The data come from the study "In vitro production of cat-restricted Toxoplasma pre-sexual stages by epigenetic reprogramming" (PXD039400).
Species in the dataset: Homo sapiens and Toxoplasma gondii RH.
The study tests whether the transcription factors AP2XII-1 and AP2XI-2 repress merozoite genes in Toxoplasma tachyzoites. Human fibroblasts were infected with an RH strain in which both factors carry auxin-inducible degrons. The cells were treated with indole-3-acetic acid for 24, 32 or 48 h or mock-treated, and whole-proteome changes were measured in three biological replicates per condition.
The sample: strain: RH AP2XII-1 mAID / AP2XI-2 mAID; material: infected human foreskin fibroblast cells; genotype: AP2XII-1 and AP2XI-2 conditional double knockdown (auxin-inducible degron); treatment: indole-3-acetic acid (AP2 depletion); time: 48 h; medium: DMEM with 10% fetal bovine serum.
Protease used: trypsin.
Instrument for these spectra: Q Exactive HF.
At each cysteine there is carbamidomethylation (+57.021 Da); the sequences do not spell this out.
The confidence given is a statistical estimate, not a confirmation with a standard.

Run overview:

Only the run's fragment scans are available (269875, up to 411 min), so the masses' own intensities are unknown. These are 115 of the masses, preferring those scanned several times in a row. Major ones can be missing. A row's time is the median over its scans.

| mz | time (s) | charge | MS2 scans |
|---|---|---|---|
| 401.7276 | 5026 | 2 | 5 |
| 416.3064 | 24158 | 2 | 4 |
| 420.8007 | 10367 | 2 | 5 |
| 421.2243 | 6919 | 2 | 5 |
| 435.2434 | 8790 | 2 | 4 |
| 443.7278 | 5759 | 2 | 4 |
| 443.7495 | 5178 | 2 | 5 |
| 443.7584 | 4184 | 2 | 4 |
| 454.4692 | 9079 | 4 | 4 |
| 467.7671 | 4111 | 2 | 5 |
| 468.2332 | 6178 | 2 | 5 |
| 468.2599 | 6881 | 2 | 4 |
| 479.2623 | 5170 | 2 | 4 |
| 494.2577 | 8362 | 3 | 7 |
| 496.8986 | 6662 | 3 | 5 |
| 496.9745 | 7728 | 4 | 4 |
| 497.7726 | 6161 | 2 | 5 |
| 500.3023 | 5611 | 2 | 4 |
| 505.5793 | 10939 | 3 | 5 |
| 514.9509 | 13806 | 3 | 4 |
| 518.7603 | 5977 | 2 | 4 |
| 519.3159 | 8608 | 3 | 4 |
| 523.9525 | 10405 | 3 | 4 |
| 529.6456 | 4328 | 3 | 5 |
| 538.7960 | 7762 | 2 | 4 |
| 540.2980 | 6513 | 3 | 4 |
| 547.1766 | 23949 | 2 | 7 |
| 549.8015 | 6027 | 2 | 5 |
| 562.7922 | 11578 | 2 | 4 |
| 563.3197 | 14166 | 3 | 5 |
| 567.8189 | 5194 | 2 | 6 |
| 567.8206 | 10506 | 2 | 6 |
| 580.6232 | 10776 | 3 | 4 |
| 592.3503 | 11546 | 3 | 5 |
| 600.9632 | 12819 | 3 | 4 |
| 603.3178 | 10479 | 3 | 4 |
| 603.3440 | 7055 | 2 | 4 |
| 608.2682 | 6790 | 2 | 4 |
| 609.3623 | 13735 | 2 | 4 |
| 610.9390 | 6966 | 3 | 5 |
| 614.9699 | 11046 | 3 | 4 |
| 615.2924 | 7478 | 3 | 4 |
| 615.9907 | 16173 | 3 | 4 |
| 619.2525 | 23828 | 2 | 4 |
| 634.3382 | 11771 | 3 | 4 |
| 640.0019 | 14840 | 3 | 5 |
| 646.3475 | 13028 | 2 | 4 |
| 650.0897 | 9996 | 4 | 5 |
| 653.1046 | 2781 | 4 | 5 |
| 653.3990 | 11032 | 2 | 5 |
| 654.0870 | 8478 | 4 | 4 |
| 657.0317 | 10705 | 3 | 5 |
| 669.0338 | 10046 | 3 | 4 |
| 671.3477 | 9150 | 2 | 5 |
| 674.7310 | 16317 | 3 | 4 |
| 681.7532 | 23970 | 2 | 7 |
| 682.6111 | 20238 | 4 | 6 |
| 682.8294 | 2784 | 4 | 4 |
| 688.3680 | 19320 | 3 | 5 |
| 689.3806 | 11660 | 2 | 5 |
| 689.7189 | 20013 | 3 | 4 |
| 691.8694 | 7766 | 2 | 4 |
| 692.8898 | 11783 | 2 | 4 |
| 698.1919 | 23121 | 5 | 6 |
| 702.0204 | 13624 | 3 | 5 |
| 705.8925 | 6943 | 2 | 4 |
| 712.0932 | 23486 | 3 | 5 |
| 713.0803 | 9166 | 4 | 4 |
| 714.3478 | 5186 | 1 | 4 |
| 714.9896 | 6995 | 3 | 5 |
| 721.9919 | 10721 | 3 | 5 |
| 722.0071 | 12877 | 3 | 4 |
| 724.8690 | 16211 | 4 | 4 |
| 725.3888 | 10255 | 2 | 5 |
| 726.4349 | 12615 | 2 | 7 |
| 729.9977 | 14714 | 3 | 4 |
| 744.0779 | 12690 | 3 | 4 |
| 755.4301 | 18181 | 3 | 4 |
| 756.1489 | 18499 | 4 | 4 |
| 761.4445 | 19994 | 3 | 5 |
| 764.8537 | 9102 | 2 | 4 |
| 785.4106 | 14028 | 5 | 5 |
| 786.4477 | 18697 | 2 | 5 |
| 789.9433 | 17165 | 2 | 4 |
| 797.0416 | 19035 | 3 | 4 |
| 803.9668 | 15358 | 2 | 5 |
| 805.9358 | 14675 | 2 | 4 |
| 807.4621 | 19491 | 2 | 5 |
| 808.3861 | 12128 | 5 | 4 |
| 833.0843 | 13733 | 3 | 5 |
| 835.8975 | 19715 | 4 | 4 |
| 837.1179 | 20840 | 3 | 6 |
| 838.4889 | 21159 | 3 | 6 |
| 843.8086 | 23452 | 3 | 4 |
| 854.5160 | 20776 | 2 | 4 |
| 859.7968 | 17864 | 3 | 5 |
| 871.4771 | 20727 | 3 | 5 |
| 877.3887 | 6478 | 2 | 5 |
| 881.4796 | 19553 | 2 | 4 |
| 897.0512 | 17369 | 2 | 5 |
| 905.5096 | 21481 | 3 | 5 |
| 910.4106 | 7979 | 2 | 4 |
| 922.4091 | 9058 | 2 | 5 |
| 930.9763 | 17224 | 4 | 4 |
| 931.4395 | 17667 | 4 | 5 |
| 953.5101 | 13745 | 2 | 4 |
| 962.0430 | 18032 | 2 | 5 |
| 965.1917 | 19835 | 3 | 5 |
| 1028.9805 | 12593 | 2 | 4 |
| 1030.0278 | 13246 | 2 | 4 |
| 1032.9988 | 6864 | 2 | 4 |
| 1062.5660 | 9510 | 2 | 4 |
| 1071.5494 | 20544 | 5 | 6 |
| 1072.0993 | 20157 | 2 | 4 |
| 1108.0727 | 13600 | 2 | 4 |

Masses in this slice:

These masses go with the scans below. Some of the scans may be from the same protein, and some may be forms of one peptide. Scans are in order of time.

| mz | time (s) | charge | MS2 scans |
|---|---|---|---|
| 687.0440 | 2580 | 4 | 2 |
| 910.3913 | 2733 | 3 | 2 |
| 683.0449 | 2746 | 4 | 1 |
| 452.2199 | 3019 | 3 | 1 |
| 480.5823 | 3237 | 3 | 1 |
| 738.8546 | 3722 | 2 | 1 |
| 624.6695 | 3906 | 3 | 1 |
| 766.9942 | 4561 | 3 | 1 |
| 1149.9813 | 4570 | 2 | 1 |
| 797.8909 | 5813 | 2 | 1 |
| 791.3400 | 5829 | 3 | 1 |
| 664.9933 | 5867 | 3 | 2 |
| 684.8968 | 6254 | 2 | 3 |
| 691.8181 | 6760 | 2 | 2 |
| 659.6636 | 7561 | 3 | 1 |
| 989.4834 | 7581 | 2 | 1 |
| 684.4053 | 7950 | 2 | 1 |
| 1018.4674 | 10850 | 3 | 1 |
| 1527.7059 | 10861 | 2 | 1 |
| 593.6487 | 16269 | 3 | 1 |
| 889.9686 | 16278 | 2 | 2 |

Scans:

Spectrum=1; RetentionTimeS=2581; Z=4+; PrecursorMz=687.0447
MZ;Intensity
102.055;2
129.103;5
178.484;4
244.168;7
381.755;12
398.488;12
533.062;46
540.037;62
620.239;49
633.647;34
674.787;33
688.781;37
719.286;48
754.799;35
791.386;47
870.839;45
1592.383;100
Assigned peaks:
719.286	b14++
791.386	y8+
754.799	b15++
129.103	y1-H2O+
102.055	imm E
Best candidate: GCGHVQDM(+15.99)HSSPGAAEETSGTNVDTGK
Match confidence: toss-up, 60%
Runners-up: -
From: Tsp1 domain TSP12 (Precursor),related protein (TGRH88_010100, A0A7J6KB72, Toxoplasma gondii), if the peptide is right

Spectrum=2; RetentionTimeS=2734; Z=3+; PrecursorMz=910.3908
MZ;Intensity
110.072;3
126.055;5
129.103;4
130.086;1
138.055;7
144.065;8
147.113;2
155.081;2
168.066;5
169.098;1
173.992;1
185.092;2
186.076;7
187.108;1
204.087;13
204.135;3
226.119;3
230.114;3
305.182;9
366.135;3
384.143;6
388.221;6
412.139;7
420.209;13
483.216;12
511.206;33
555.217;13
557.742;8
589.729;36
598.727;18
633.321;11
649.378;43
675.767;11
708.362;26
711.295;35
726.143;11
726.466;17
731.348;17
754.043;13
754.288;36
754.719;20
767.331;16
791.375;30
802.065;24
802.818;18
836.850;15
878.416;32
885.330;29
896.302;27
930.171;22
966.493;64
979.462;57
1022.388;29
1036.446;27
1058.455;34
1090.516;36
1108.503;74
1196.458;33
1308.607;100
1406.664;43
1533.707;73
Assigned peaks:
1308.607	y13+
1108.503	y11+
1533.707	y16+
979.462	y10+
589.729	b11-H2O++
754.288	b7+
1090.516	y11-H2O+
711.295	b14++
511.206	b5+
1196.458	b11+
878.416	y9+
791.375	y8+
885.330	b8+
1022.388	b9+
802.818	b16-NH3++
598.727	b11++
555.217	b10++
420.209	y4+
675.767	b13++
633.321	y6+
305.182	y3+
412.139	b4+
384.143	a4+
129.103	y1-H2O+
226.119	int. PGA
110.072	imm H
204.135	y2+
155.081	int. PG
185.092	int. SP
147.113	y1+
187.108	y2-NH3+
130.086	y1-NH3+
Best candidate: GCGHVQDMHSSPGAAEETSGTNVDTGK
Match confidence: near certain, 99%
Runners-up: -
From: Tsp1 domain TSP12 (Precursor),related protein (TGRH88_010100, A0A7J6KB72, Toxoplasma gondii)

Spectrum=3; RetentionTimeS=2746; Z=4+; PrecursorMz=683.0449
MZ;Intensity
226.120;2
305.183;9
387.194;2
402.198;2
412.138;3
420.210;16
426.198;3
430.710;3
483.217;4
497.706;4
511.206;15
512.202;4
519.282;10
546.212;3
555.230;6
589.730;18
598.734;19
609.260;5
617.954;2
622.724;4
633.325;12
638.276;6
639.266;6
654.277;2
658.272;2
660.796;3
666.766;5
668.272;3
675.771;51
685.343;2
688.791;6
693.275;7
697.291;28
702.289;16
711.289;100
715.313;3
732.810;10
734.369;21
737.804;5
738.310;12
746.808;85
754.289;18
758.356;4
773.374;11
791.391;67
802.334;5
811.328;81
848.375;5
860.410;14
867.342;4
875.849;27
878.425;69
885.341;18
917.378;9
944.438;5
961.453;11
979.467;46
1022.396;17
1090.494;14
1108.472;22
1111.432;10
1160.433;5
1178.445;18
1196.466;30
The same neutral mass as scan 2, at another charge and at about the same time. Recurring here: scan 2's b13++, b14++, y3+, y4+, y6+, y8+, y9+ and y10+.
Assigned peaks:
711.289	b14++
746.808	b15++
811.328	b16++
878.425	y9+
791.391	y8+
675.771	b13++
979.467	y10+
1196.466	b11+
875.849	b17++
734.369	y7+
598.734	b11++
589.730	b11-H2O++
1178.445	b11-H2O+
754.289	b7+
885.341	b8+
1022.396	b9+
420.210	y4+
702.289	b14-H2O++
511.206	b5+
860.410	y9-H2O+
1090.494	y11-H2O+
633.325	y6+
961.453	y10-H2O+
773.374	y8-H2O+
519.282	y5+
917.378	b18-H2O++
305.183	y3+
639.266	b6+
666.766	b13-H2O++
802.334	b16-H2O++
737.804	b15-H2O++
867.342	b17-NH3++
483.217	a5+
758.356	y16-H2O++
546.212	b10-H2O++
430.710	y9-H2O++
412.138	b4+
426.198	int. PGAAE
402.198	y4-H2O+
387.194	y8-H2O++
226.120	int. PGA
Best candidate: GCGHVQDMHSSPGAAEETSGTNVDTGK
Match confidence: near certain, 99%
Runners-up: -
From: Tsp1 domain TSP12 (Precursor),related protein (TGRH88_010100, A0A7J6KB72, Toxoplasma gondii)

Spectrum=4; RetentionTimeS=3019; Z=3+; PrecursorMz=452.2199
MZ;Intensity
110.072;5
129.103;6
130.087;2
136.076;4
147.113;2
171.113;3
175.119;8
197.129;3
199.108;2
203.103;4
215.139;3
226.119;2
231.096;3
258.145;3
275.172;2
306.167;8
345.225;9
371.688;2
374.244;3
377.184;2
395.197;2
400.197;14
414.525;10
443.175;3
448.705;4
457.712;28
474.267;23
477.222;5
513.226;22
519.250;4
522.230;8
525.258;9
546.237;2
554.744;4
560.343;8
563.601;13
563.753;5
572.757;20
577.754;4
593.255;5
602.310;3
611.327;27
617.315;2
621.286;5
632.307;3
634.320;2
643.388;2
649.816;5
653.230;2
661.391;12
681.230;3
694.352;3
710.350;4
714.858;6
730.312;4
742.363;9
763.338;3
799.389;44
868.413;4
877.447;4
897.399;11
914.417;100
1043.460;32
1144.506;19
Assigned peaks:
914.417	y8+
799.389	y7+
1043.460	y9+
457.712	y8++
611.327	y5+
474.267	y4+
513.226	y9-H2O++
572.757	y10++
1144.506	y10+
400.197	y7++
414.525	y11+++
345.225	y3+
742.363	y6+
522.230	y9++
175.119	y1+
306.167	y5++
110.072	imm H
563.753	y10-H2O++
621.286	y11++
448.705	y8-H2O++
203.103	int. TE-CO
443.175	int. PTEN(+0.98)
171.113	int. AV
231.096	int. TE
199.108	int. PT
371.688	y6++
Best candidate: LPTEN(+0.98)GMHEAVR
Match confidence: near certain, 99%
Runners-up: -
From: Tsp1 domain TSP12 (Precursor),related protein (TGRH88_010100, A0A7J6KB72, Toxoplasma gondii)

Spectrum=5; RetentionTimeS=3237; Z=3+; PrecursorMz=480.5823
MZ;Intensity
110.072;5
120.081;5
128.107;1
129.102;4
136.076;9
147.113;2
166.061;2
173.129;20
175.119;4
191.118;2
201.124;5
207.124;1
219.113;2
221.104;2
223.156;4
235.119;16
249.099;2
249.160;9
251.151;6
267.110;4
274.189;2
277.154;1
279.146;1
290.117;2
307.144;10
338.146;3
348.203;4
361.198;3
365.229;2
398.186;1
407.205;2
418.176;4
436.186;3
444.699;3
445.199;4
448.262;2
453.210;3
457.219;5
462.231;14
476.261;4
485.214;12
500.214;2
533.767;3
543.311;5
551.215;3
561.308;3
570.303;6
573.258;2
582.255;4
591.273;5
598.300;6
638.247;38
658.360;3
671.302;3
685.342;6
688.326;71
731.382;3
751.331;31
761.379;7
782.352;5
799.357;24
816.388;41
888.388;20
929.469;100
Assigned peaks:
929.469	y8+
688.326	y6+
816.388	y7+
799.357	y7-NH3+
235.119	int. PH
462.231	y4+
249.160	a2+
136.076	imm Y
251.151	int. HL
591.273	y5+
110.072	imm H
348.203	int. PHL
476.261	int. PHLQ
223.156	int. HL-CO
175.119	y1+
671.302	y6-NH3+
533.767	y9++
573.258	y5-H2O+
207.124	int. PH-CO
277.154	b2+
Best candidate: IYPHLQPESAER
Match confidence: near certain, 99%
Runners-up: -
From: Tsp1 domain TSP12 (Precursor),related protein (TGRH88_010100, A0A7J6KB72, Toxoplasma gondii)

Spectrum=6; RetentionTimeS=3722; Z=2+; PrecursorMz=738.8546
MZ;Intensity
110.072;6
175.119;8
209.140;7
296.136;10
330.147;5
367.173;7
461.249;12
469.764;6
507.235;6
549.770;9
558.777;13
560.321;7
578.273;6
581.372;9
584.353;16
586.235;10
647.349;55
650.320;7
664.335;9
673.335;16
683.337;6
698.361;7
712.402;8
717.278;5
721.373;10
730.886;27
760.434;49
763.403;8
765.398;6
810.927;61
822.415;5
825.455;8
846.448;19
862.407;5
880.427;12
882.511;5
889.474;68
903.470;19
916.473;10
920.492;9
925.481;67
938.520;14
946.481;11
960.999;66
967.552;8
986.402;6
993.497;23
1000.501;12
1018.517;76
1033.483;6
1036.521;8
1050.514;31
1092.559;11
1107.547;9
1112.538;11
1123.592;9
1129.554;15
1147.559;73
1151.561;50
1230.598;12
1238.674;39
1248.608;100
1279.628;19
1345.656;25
Assigned peaks:
1248.608	y12+
1018.517	y10+
1147.559	y11+
889.474	y9+
647.349	y7+
760.434	y8+
1345.656	y13+
673.335	y13++
1129.554	y11-H2O+
1000.501	y10-H2O+
1230.598	y12-H2O+
461.249	y5+
586.235	int. PTEEE
664.335	y13-H2O++
175.119	y1+
560.321	y6+
717.278	b6+
330.147	b3+
Best candidate: MPTEEEISVSAAGR
Match confidence: near certain, 99%
Runners-up: -
From: Tsp1 domain TSP12 (Precursor),related protein (TGRH88_010100, A0A7J6KB72, Toxoplasma gondii)

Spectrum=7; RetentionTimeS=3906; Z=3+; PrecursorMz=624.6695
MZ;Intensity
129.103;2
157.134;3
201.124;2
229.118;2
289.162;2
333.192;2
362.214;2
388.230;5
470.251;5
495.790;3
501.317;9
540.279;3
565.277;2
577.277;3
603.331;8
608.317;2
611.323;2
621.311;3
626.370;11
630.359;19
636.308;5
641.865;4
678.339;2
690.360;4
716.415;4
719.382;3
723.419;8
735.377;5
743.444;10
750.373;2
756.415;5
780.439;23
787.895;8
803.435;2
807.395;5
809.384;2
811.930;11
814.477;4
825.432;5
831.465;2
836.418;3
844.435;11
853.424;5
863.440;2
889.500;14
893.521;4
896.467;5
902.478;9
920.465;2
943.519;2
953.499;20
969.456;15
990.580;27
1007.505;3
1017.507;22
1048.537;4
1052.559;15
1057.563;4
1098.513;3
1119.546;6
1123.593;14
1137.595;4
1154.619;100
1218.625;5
Assigned peaks:
953.499	y9+
1052.559	y10+
1123.593	y11+
844.435	y16++
902.478	b9-NH3+
787.895	y15++
825.432	y7+
470.251	y3+
896.467	y8+
157.134	a2+
608.317	b13-NH3++
129.103	y1-H2O+
863.440	b17++
333.192	y2+
Best candidate: AILAENHAVGAGQAVHWK
Match confidence: near certain, 99%
Runners-up: -
From: Tsp1 domain TSP12 (Precursor),related protein (TGRH88_010100, A0A7J6KB72, Toxoplasma gondii)

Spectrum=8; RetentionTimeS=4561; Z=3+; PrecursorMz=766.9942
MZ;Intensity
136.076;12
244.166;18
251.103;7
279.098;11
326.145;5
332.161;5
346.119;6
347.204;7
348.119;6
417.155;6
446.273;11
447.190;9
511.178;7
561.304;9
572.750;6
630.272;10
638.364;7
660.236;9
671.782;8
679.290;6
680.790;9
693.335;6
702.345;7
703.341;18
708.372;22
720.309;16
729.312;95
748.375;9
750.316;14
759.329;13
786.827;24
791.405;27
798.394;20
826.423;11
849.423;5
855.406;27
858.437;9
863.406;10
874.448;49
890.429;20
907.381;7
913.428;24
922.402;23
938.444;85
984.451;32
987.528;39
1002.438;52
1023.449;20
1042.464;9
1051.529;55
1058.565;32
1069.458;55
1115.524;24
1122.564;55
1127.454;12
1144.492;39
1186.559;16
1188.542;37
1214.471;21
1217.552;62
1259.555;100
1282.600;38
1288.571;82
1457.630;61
Assigned peaks:
729.312	y13++
1457.630	y13+
1002.438	y18-NH3++
1144.492	y10+
984.451	y9+
786.827	y14++
913.428	y8+
798.394	y7+
244.166	y2+
720.309	y13-H2O++
1127.454	y10-NH3+
136.076	imm Y
279.098	b2+
630.272	y11++
680.790	y12++
660.236	int. PTDCAD
671.782	y12-H2O++
511.178	b4-H2O+
638.364	y6+
251.103	a2+
572.750	y10++
Best candidate: YDYSVVDPTDCADCHLGSPK
Match confidence: near certain, 99%
Runners-up: -
From: Tsp1 domain TSP12 (Precursor),related protein (TGRH88_010100, A0A7J6KB72, Toxoplasma gondii)

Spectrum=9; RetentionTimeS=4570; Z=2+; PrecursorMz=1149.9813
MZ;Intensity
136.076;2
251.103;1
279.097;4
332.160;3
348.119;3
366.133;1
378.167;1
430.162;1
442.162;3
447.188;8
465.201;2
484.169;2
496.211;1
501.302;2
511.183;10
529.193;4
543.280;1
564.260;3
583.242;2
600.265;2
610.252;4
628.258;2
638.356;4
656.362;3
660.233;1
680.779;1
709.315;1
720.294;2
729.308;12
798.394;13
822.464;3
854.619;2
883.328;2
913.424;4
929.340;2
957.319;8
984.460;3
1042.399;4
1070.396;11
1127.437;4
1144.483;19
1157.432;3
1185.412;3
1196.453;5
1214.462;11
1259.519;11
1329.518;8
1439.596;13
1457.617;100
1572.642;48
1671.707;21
Same neutral mass as scan 8, at another charge and at about the same time. Recurring here: scan 8's y6+, y7+, y8+, y9+, y10+, y12++, y13+ and y13++.
Assigned peaks:
1457.617	y13+
1572.642	y14+
1671.707	y15+
1144.483	y10+
798.394	y7+
1439.596	y13-H2O+
729.308	y13++
1259.519	y11+
511.183	b4-H2O+
279.097	b2+
610.252	b5-H2O+
913.424	y8+
529.193	b4+
638.356	y6+
984.460	y9+
442.162	b3+
600.265	a5+
720.294	y13-H2O++
628.258	b5+
136.076	imm Y
465.201	int. DYSV
501.302	y5+
709.315	b6-H2O+
660.233	int. PTDCAD
680.779	y12++
251.103	a2+
Best candidate: YDYSVVDPTDCADCHLGSPK
Match confidence: very likely, 90%
Runners-up: -
From: Tsp1 domain TSP12 (Precursor),related protein (TGRH88_010100, A0A7J6KB72, Toxoplasma gondii)

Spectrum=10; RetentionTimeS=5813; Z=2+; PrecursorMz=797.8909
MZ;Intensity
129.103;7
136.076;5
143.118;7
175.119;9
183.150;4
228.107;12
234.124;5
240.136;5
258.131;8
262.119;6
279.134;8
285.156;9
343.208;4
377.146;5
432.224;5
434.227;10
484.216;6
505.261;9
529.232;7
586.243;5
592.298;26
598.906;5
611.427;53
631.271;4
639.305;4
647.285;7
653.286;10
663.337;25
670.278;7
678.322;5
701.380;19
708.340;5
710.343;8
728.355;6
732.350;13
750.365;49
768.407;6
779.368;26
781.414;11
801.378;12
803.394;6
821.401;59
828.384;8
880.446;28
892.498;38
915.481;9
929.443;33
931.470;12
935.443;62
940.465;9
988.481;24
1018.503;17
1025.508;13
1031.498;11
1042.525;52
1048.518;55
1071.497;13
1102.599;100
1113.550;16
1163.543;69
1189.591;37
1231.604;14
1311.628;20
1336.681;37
Assigned peaks:
1163.543	y12+
935.443	y10+
821.401	y9+
1048.518	y11+
750.365	y8+
592.298	y6+
663.337	y7+
732.350	y8-H2O+
1031.498	y11-NH3+
434.227	y4+
505.261	y5+
285.156	b3+
828.384	b8-NH3+
529.232	b5-H2O+
143.118	a2+
129.103	y1-H2O+
803.394	y9-H2O+
377.146	int. NFD
432.224	b4+
Best candidate: GINFDLNASASATDAK
Match confidence: near certain, 99%
Runners-up: -
From: Tsp1 domain TSP12 (Precursor),related protein (TGRH88_010100, A0A7J6KB72, Toxoplasma gondii)

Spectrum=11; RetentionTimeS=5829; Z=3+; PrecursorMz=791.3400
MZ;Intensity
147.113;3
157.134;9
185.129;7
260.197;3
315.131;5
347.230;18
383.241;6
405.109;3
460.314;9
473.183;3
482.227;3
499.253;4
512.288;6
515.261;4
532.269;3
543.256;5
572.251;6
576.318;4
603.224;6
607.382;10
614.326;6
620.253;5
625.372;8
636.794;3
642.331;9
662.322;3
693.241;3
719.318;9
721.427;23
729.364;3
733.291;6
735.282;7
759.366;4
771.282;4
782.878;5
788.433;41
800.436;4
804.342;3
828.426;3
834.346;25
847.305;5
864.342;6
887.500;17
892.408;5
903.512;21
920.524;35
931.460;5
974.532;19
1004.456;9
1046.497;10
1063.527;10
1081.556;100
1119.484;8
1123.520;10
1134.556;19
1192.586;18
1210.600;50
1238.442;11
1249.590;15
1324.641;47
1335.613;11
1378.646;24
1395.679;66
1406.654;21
Assigned peaks:
788.433	y6+
834.346	b7+
1378.646	y11+
974.532	y8+
1134.556	y9+
887.500	y7+
1249.590	y10+
1238.442	b10+
719.318	b6+
625.372	y5+
735.282	int. PCNTFD
512.288	y4+
383.241	y3+
572.251	b5+
620.253	int. PCNTF
543.256	int. YLEH
147.113	y1+
473.183	int. PCNT
405.109	int. DCE
Best candidate: VPCNTFDCEDCSVYLEHVK
Match confidence: near certain, 99%
Runners-up: -
From: Tsp1 domain TSP12 (Precursor),related protein (TGRH88_010100, A0A7J6KB72, Toxoplasma gondii)
Probably mixed in: AIANECQANFISIK [z=2] - b2+ 185.129, y2+ 260.197, y3+ 347.230, y4+ 460.314, b5+ 499.253, y5+ 607.382, y6+ 721.427, y8+ 920.524, b10+ 1119.484

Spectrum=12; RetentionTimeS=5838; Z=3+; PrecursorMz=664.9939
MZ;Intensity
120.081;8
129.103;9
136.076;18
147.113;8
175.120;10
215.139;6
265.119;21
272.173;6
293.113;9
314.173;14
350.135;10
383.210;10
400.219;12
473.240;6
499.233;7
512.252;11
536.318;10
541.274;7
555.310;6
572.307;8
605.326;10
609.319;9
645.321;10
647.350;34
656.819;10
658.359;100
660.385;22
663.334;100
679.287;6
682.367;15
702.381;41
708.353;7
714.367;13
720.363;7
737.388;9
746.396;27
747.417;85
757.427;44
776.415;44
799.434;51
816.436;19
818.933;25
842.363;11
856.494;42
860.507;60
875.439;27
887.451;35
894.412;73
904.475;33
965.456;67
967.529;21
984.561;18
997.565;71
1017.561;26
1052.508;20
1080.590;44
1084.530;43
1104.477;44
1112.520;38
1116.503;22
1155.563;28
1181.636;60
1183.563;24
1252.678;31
Assigned peaks:
747.417	y7+
997.565	y9+
860.507	y8+
1252.678	y12-CH4SO+
660.385	y6+
265.119	a2+
136.076	imm Y
714.367	y13-NH3++
350.135	b3+
175.120	y1+
293.113	b2+
120.081	imm F
272.173	y2+
Best candidate: YEGAQQATM(+15.99)HLSGFIAPR
Match confidence: very likely, 90%
Runners-up: -
From: Tsp1 domain TSP12 (Precursor),related protein (TGRH88_010100, A0A7J6KB72, Toxoplasma gondii)

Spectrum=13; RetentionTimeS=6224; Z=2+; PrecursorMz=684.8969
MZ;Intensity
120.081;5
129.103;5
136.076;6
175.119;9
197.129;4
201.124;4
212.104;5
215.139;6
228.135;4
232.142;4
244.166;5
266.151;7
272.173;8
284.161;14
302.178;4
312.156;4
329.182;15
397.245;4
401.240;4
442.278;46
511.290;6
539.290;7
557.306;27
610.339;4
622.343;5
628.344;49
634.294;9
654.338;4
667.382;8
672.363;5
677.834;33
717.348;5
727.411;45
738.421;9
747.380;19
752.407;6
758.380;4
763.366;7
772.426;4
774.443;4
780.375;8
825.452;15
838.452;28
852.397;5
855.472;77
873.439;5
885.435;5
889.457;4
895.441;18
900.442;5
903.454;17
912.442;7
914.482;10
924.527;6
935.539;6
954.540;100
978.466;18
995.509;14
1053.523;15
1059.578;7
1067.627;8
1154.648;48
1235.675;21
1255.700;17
Assigned peaks:
954.540	y9+
855.472	y8+
628.344	y6+
1154.648	y11+
442.278	y4+
727.411	y7+
838.452	y8-NH3+
557.306	y5+
1255.700	y12+
284.161	b3-H2O+
175.119	y1+
272.173	y2+
1067.627	y10+
215.139	b2+
197.129	b2-H2O+
397.245	b4-H2O+
201.124	int. SI
228.135	int. VQ
401.240	int. TSIV
Best candidate: ITSIVQVAN(+0.98)GIPR
Match confidence: near certain, 99%
Runners-up: -
From: Tsp1 domain TSP12 (Precursor),related protein (TGRH88_010100, A0A7J6KB72, Toxoplasma gondii)

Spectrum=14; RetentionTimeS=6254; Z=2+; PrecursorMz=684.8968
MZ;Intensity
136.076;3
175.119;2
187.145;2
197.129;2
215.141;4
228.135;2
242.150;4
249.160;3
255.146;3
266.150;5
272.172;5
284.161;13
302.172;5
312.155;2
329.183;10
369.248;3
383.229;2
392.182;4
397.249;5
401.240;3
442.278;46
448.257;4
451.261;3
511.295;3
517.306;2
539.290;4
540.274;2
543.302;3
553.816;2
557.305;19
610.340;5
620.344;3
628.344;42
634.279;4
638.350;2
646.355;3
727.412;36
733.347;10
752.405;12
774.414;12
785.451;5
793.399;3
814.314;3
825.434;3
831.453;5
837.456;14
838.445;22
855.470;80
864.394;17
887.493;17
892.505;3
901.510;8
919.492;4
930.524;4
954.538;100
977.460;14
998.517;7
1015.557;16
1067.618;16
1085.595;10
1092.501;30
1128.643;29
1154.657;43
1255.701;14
The same precursor as scan 13. Recurring here: that scan's y5+, y6+, y7+, y8+, y9+, y10+, y11+ and y12+.
Assigned peaks:
954.538	y9+
855.470	y8+
442.278	y4+
1154.657	y11+
628.344	y6+
727.412	y7+
838.445	y8-NH3+
557.305	y5+
1067.618	y10+
1255.701	y12+
284.161	b3-H2O+
272.172	y2+
302.172	b3+
397.249	b4-H2O+
215.141	b2+
255.146	y2-NH3+
401.240	int. TSIV
175.119	y1+
228.135	int. VQ
197.129	b2-H2O+
540.274	y5-NH3+
187.145	a2+
Best candidate: ITSIVQVAN(+0.98)GIPR
Match confidence: near certain, 99%
Runners-up: -
From: Tsp1 domain TSP12 (Precursor),related protein (TGRH88_010100, A0A7J6KB72, Toxoplasma gondii)

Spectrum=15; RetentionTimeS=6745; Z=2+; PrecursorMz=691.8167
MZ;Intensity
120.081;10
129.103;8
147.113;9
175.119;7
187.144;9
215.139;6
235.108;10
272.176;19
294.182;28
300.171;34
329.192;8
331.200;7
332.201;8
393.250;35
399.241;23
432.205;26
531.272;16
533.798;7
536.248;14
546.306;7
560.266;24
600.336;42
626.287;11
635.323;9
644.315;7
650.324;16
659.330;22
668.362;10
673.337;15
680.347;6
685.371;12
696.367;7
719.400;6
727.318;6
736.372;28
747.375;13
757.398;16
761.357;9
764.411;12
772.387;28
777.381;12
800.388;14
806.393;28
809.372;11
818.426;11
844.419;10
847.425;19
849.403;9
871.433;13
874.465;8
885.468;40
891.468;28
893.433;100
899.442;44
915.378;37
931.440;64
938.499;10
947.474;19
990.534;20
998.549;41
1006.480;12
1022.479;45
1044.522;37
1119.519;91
Assigned peaks:
893.433	y7+
1119.519	y9+
1022.479	y8+
806.393	y6+
432.205	y3+
560.266	y9++
659.330	y5+
531.272	y4+
235.108	a2+
120.081	imm F
175.119	y1+
Best candidate: DFPESFQVPCR as its M+1 isotope
Match confidence: near certain, 99%
Runners-up: -
From: Tsp1 domain TSP12 (Precursor),related protein (TGRH88_010100, A0A7J6KB72, Toxoplasma gondii)

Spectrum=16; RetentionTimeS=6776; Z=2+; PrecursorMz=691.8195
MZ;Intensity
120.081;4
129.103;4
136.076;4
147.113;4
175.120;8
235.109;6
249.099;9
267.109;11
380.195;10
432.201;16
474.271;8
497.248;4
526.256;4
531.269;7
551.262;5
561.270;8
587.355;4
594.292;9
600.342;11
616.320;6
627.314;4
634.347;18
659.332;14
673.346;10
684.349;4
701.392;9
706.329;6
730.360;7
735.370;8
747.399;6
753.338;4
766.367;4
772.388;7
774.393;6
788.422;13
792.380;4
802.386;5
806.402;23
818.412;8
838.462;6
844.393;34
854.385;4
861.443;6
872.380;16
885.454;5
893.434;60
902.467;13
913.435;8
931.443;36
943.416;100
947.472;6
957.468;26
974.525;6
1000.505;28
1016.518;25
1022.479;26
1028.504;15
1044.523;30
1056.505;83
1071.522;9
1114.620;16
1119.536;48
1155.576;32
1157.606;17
Assigned peaks:
893.434	y7+
1119.536	y9+
1022.479	y8+
806.402	y6+
432.201	y3+
659.332	y5+
175.120	y1+
531.269	y4+
235.109	a2+
551.262	y9-H2O++
120.081	imm F
Best candidate: DFPESFQVPCR as its M+1 isotope
Match confidence: near certain, 99%
Runners-up: -
From: Tsp1 domain TSP12 (Precursor),related protein (TGRH88_010100, A0A7J6KB72, Toxoplasma gondii)

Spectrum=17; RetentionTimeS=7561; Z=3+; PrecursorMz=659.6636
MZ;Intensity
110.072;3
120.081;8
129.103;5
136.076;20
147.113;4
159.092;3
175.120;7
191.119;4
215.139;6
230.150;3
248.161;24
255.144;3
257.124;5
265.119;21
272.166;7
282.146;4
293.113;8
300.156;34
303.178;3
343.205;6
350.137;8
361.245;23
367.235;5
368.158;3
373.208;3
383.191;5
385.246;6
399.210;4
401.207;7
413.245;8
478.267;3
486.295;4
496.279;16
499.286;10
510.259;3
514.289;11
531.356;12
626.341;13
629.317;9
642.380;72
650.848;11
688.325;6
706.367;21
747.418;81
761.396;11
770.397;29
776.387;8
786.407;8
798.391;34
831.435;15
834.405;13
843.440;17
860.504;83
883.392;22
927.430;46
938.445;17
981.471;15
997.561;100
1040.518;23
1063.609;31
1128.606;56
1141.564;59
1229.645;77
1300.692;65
Compared with scan 12, this peptide measures about 15.99 Da lighter. Recurring here: that scan's b2+, b3+, y1+, y7+, y8+ and y9+.
Assigned peaks:
997.561	y9+
860.504	y8+
747.418	y7+
1229.645	y11+
1300.692	y12+
1128.606	y10+
770.397	y14-NH3++
706.367	y13-NH3++
265.119	a2+
136.076	imm Y
650.848	y12++
499.286	y9++
120.081	imm F
293.113	b2+
350.137	b3+
175.120	y1+
343.205	y3+
257.124	int. QQ
110.072	imm H
255.144	y2-NH3+
Best candidate: YEGAQQATMHLSGFIAPR
Match confidence: near certain, 99%
Runners-up: -
From: Tsp1 domain TSP12 (Precursor),related protein (TGRH88_010100, A0A7J6KB72, Toxoplasma gondii)

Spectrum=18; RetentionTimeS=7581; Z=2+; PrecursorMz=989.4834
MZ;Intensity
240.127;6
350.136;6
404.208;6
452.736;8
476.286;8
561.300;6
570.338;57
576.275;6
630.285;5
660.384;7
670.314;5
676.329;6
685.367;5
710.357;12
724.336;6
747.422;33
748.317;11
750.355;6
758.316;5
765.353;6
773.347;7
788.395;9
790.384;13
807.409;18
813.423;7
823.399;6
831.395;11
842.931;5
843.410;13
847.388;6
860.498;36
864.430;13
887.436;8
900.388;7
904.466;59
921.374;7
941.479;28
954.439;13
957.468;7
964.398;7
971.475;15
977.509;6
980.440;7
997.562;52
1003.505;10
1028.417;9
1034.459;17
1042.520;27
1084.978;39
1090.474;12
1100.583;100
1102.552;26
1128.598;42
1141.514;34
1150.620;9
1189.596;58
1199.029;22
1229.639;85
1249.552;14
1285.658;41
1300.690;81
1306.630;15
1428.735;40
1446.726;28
Assigned peaks:
1229.639	y11+
1300.690	y12+
997.562	y9+
1128.598	y10+
1428.735	y13+
860.498	y8+
747.422	y7+
748.317	b7+
660.384	y6+
350.136	b3+
842.931	y16++
Best candidate: YEGAQQATMHLSGFIAPR as its M+1 isotope
Match confidence: very likely, 85%
Runners-up: YEGAQ(+0.98)QATMHLSGFIAPR, long shot, 10%
From: Tsp1 domain TSP12 (Precursor),related protein (TGRH88_010100, A0A7J6KB72, Toxoplasma gondii)

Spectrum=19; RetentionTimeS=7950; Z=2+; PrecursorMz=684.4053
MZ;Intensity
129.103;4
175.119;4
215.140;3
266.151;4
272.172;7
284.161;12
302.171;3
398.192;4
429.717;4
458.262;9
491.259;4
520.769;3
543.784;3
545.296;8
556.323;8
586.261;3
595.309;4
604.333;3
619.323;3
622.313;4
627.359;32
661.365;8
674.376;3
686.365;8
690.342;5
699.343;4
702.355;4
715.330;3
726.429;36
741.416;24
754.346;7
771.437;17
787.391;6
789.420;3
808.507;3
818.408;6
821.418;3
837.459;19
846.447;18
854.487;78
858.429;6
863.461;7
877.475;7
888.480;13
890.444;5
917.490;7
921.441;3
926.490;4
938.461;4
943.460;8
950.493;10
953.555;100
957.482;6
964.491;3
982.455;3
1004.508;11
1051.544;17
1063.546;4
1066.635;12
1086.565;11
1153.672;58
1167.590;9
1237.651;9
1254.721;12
Against scan 14, this peptide measures about 0.98 Da lighter. Recurring here: scan 14's b2+, b3+, y1+ and y2+. Shifted by that mass: scan 14's y5+ to 556.323, y6+ to 627.359, y7+ to 726.429, y8+ to 854.487, y9+ to 953.555.
Assigned peaks:
953.555	y9+
854.487	y8+
1153.672	y11+
726.429	y7+
627.359	y6+
837.459	y8-NH3+
284.161	b3-H2O+
1066.635	y10+
1254.721	y12+
556.323	y5+
272.172	y2+
175.119	y1+
302.171	b3+
215.140	b2+
Best candidate: ITSIVQVANGIPR
Match confidence: near certain, 99%
Runners-up: -
From: Tsp1 domain TSP12 (Precursor),related protein (TGRH88_010100, A0A7J6KB72, Toxoplasma gondii)

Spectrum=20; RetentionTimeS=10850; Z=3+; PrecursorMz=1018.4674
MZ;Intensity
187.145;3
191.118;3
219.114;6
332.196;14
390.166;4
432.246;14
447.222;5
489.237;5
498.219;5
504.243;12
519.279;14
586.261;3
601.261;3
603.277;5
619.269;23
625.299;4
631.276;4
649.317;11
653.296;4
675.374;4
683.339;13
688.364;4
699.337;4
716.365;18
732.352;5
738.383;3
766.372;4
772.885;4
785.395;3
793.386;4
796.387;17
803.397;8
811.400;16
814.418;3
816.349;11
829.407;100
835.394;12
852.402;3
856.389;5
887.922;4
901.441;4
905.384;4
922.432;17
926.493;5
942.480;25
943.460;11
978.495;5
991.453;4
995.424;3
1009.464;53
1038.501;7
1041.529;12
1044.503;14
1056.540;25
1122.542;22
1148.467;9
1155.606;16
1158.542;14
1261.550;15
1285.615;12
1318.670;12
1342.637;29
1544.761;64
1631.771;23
Assigned peaks:
1009.464	y10+
1342.637	y13+
1122.542	y11+
922.432	y9+
1261.550	b11-H2O+
432.246	y4+
519.279	y5+
835.394	y8+
1285.615	y12+
816.349	b7-H2O+
1148.467	b10-H2O+
653.296	int. PTSFGY
887.922	y17++
675.374	y7+
631.276	b5-H2O+
991.453	y10-H2O+
Best candidate: ELYNENACATLPTSFGYISSCGVSPSTK
Match confidence: very likely, 90%
Runners-up: -
From: Tsp1 domain TSP12 (Precursor),related protein (TGRH88_010100, A0A7J6KB72, Toxoplasma gondii)

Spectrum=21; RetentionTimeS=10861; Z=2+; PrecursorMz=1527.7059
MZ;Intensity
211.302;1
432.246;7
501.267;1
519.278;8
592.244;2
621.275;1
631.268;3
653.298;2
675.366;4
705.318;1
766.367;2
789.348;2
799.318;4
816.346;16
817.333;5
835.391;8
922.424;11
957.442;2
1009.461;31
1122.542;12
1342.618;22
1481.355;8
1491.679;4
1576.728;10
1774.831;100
Assigned peaks:
1774.831	y17+
1009.461	y10+
1342.618	y13+
816.346	b7-H2O+
1122.542	y11+
922.424	y9+
1576.728	y15+
519.278	y5+
835.391	y8+
432.246	y4+
817.333	b7-NH3+
675.366	y7+
631.268	b5-H2O+
501.267	y5-H2O+
Best candidate: ELYNENACATLPTSFGYISSCGVSPSTK as its M+1 isotope
Match confidence: very likely, 90%
Runners-up: -
From: Tsp1 domain TSP12 (Precursor),related protein (TGRH88_010100, A0A7J6KB72, Toxoplasma gondii)

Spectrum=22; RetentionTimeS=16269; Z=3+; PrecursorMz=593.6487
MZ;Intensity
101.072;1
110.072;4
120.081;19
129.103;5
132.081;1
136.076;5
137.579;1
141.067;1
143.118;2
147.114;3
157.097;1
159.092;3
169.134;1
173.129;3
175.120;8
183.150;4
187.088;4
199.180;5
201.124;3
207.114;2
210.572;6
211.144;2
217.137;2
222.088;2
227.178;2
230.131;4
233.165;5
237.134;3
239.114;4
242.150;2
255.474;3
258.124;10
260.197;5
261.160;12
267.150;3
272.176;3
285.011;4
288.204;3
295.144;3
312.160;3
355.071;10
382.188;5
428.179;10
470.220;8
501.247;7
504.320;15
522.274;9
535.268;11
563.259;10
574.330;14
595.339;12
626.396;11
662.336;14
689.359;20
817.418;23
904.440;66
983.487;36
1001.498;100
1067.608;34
Assigned peaks:
1001.498	y9+
904.440	y8+
983.487	y9-H2O+
817.418	y7+
689.359	y6+
120.081	imm F
574.330	y5+
261.160	int. IF
258.124	b2+
428.179	int. PSQD
175.120	y1+
501.247	y9++
233.165	int. IF-CO
183.150	int. LP-CO
230.131	a2+
159.092	imm W
295.144	int. FF
288.204	y2+
267.150	int. FF-CO
211.144	int. LP
101.072	imm Q
Best candidate: AWIFFLPSQDANTIR
Match confidence: near certain, 99%
Runners-up: -
From: Tsp1 domain TSP12 (Precursor),related protein (TGRH88_010100, A0A7J6KB72, Toxoplasma gondii)

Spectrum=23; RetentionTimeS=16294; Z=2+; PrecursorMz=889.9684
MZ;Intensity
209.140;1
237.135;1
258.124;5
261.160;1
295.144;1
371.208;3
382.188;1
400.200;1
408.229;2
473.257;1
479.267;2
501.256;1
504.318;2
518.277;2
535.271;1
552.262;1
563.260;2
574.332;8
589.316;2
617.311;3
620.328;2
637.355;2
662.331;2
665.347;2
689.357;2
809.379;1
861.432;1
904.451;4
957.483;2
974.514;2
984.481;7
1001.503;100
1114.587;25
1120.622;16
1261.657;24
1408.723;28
The same neutral mass as scan 22, in a different charge state and at about the same time. Recurring here: scan 22's b2+, y5+, y6+, y8+, y9+ and y9++.
Assigned peaks:
1001.503	y9+
1408.723	y12+
1114.587	y10+
1261.657	y11+
574.332	y5+
984.481	y9-NH3+
258.124	b2+
904.451	y8+
371.208	b3+
408.229	int. IFF
665.347	b5+
518.277	b4+
689.357	y6+
637.355	a5+
501.256	y9++
261.160	int. IF
295.144	int. FF
Best candidate: AWIFFLPSQDANTIR
Match confidence: near certain, 99%
Runners-up: -
From: Tsp1 domain TSP12 (Precursor),related protein (TGRH88_010100, A0A7J6KB72, Toxoplasma gondii)

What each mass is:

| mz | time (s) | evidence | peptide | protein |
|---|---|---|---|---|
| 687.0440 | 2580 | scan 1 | GCGHVQDM(+15.99)HSSPGAAEETSGTNVDTGK (uncertain) | Tsp1 domain TSP12 (Precursor),related protein (A0A7J6KB72), if the peptide is right |
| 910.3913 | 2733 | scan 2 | GCGHVQDMHSSPGAAEETSGTNVDTGK | Tsp1 domain TSP12 (Precursor),related protein (A0A7J6KB72) |
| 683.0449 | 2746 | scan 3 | GCGHVQDMHSSPGAAEETSGTNVDTGK | Tsp1 domain TSP12 (Precursor),related protein (A0A7J6KB72) |
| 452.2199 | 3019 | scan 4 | LPTEN(+0.98)GMHEAVR | Tsp1 domain TSP12 (Precursor),related protein (A0A7J6KB72) |
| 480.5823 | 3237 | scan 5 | IYPHLQPESAER | Tsp1 domain TSP12 (Precursor),related protein (A0A7J6KB72) |
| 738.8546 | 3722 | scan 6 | MPTEEEISVSAAGR | Tsp1 domain TSP12 (Precursor),related protein (A0A7J6KB72) |
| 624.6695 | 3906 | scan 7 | AILAENHAVGAGQAVHWK | Tsp1 domain TSP12 (Precursor),related protein (A0A7J6KB72) |
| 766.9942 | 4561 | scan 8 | YDYSVVDPTDCADCHLGSPK | Tsp1 domain TSP12 (Precursor),related protein (A0A7J6KB72) |
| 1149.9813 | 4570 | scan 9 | YDYSVVDPTDCADCHLGSPK | Tsp1 domain TSP12 (Precursor),related protein (A0A7J6KB72) |
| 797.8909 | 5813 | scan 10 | GINFDLNASASATDAK | Tsp1 domain TSP12 (Precursor),related protein (A0A7J6KB72) |
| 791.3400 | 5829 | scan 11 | VPCNTFDCEDCSVYLEHVK | Tsp1 domain TSP12 (Precursor),related protein (A0A7J6KB72) |
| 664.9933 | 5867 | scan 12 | YEGAQQATM(+15.99)HLSGFIAPR | Tsp1 domain TSP12 (Precursor),related protein (A0A7J6KB72) |
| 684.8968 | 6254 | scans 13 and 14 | ITSIVQVAN(+0.98)GIPR | Tsp1 domain TSP12 (Precursor),related protein (A0A7J6KB72) |
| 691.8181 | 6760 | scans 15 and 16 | DFPESFQVPCR as its M+1 isotope | Tsp1 domain TSP12 (Precursor),related protein (A0A7J6KB72) |
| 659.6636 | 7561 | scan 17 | YEGAQQATMHLSGFIAPR | Tsp1 domain TSP12 (Precursor),related protein (A0A7J6KB72) |
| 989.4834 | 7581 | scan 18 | YEGAQQATMHLSGFIAPR as its M+1 isotope | Tsp1 domain TSP12 (Precursor),related protein (A0A7J6KB72) |
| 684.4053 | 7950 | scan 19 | ITSIVQVANGIPR | Tsp1 domain TSP12 (Precursor),related protein (A0A7J6KB72) |
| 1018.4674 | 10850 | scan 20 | ELYNENACATLPTSFGYISSCGVSPSTK | Tsp1 domain TSP12 (Precursor),related protein (A0A7J6KB72) |
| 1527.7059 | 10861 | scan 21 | ELYNENACATLPTSFGYISSCGVSPSTK as its M+1 isotope | Tsp1 domain TSP12 (Precursor),related protein (A0A7J6KB72) |
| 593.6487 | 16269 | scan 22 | AWIFFLPSQDANTIR | Tsp1 domain TSP12 (Precursor),related protein (A0A7J6KB72) |
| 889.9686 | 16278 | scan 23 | AWIFFLPSQDANTIR | Tsp1 domain TSP12 (Precursor),related protein (A0A7J6KB72) |

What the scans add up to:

- Scans 2, 3, 4, 5, 6, 7, 8, 9, 10, 11, 12, 13, 14, 15, 16, 17, 18, 19, 20, 21, 22 and 23: 13 peptides of Tsp1 domain TSP12 (Precursor),related protein (TGRH88_010100, A0A7J6KB72, Toxoplasma gondii). These scans cover residues 774-786, 792-802, 812-830, 837-851, 857-872, 890-907, 917-930, 961-1006, 1015-1026, 1092-1111, 1149-1175 and 1206-1217 of its 1329 residues. Scan 1 may belong here too.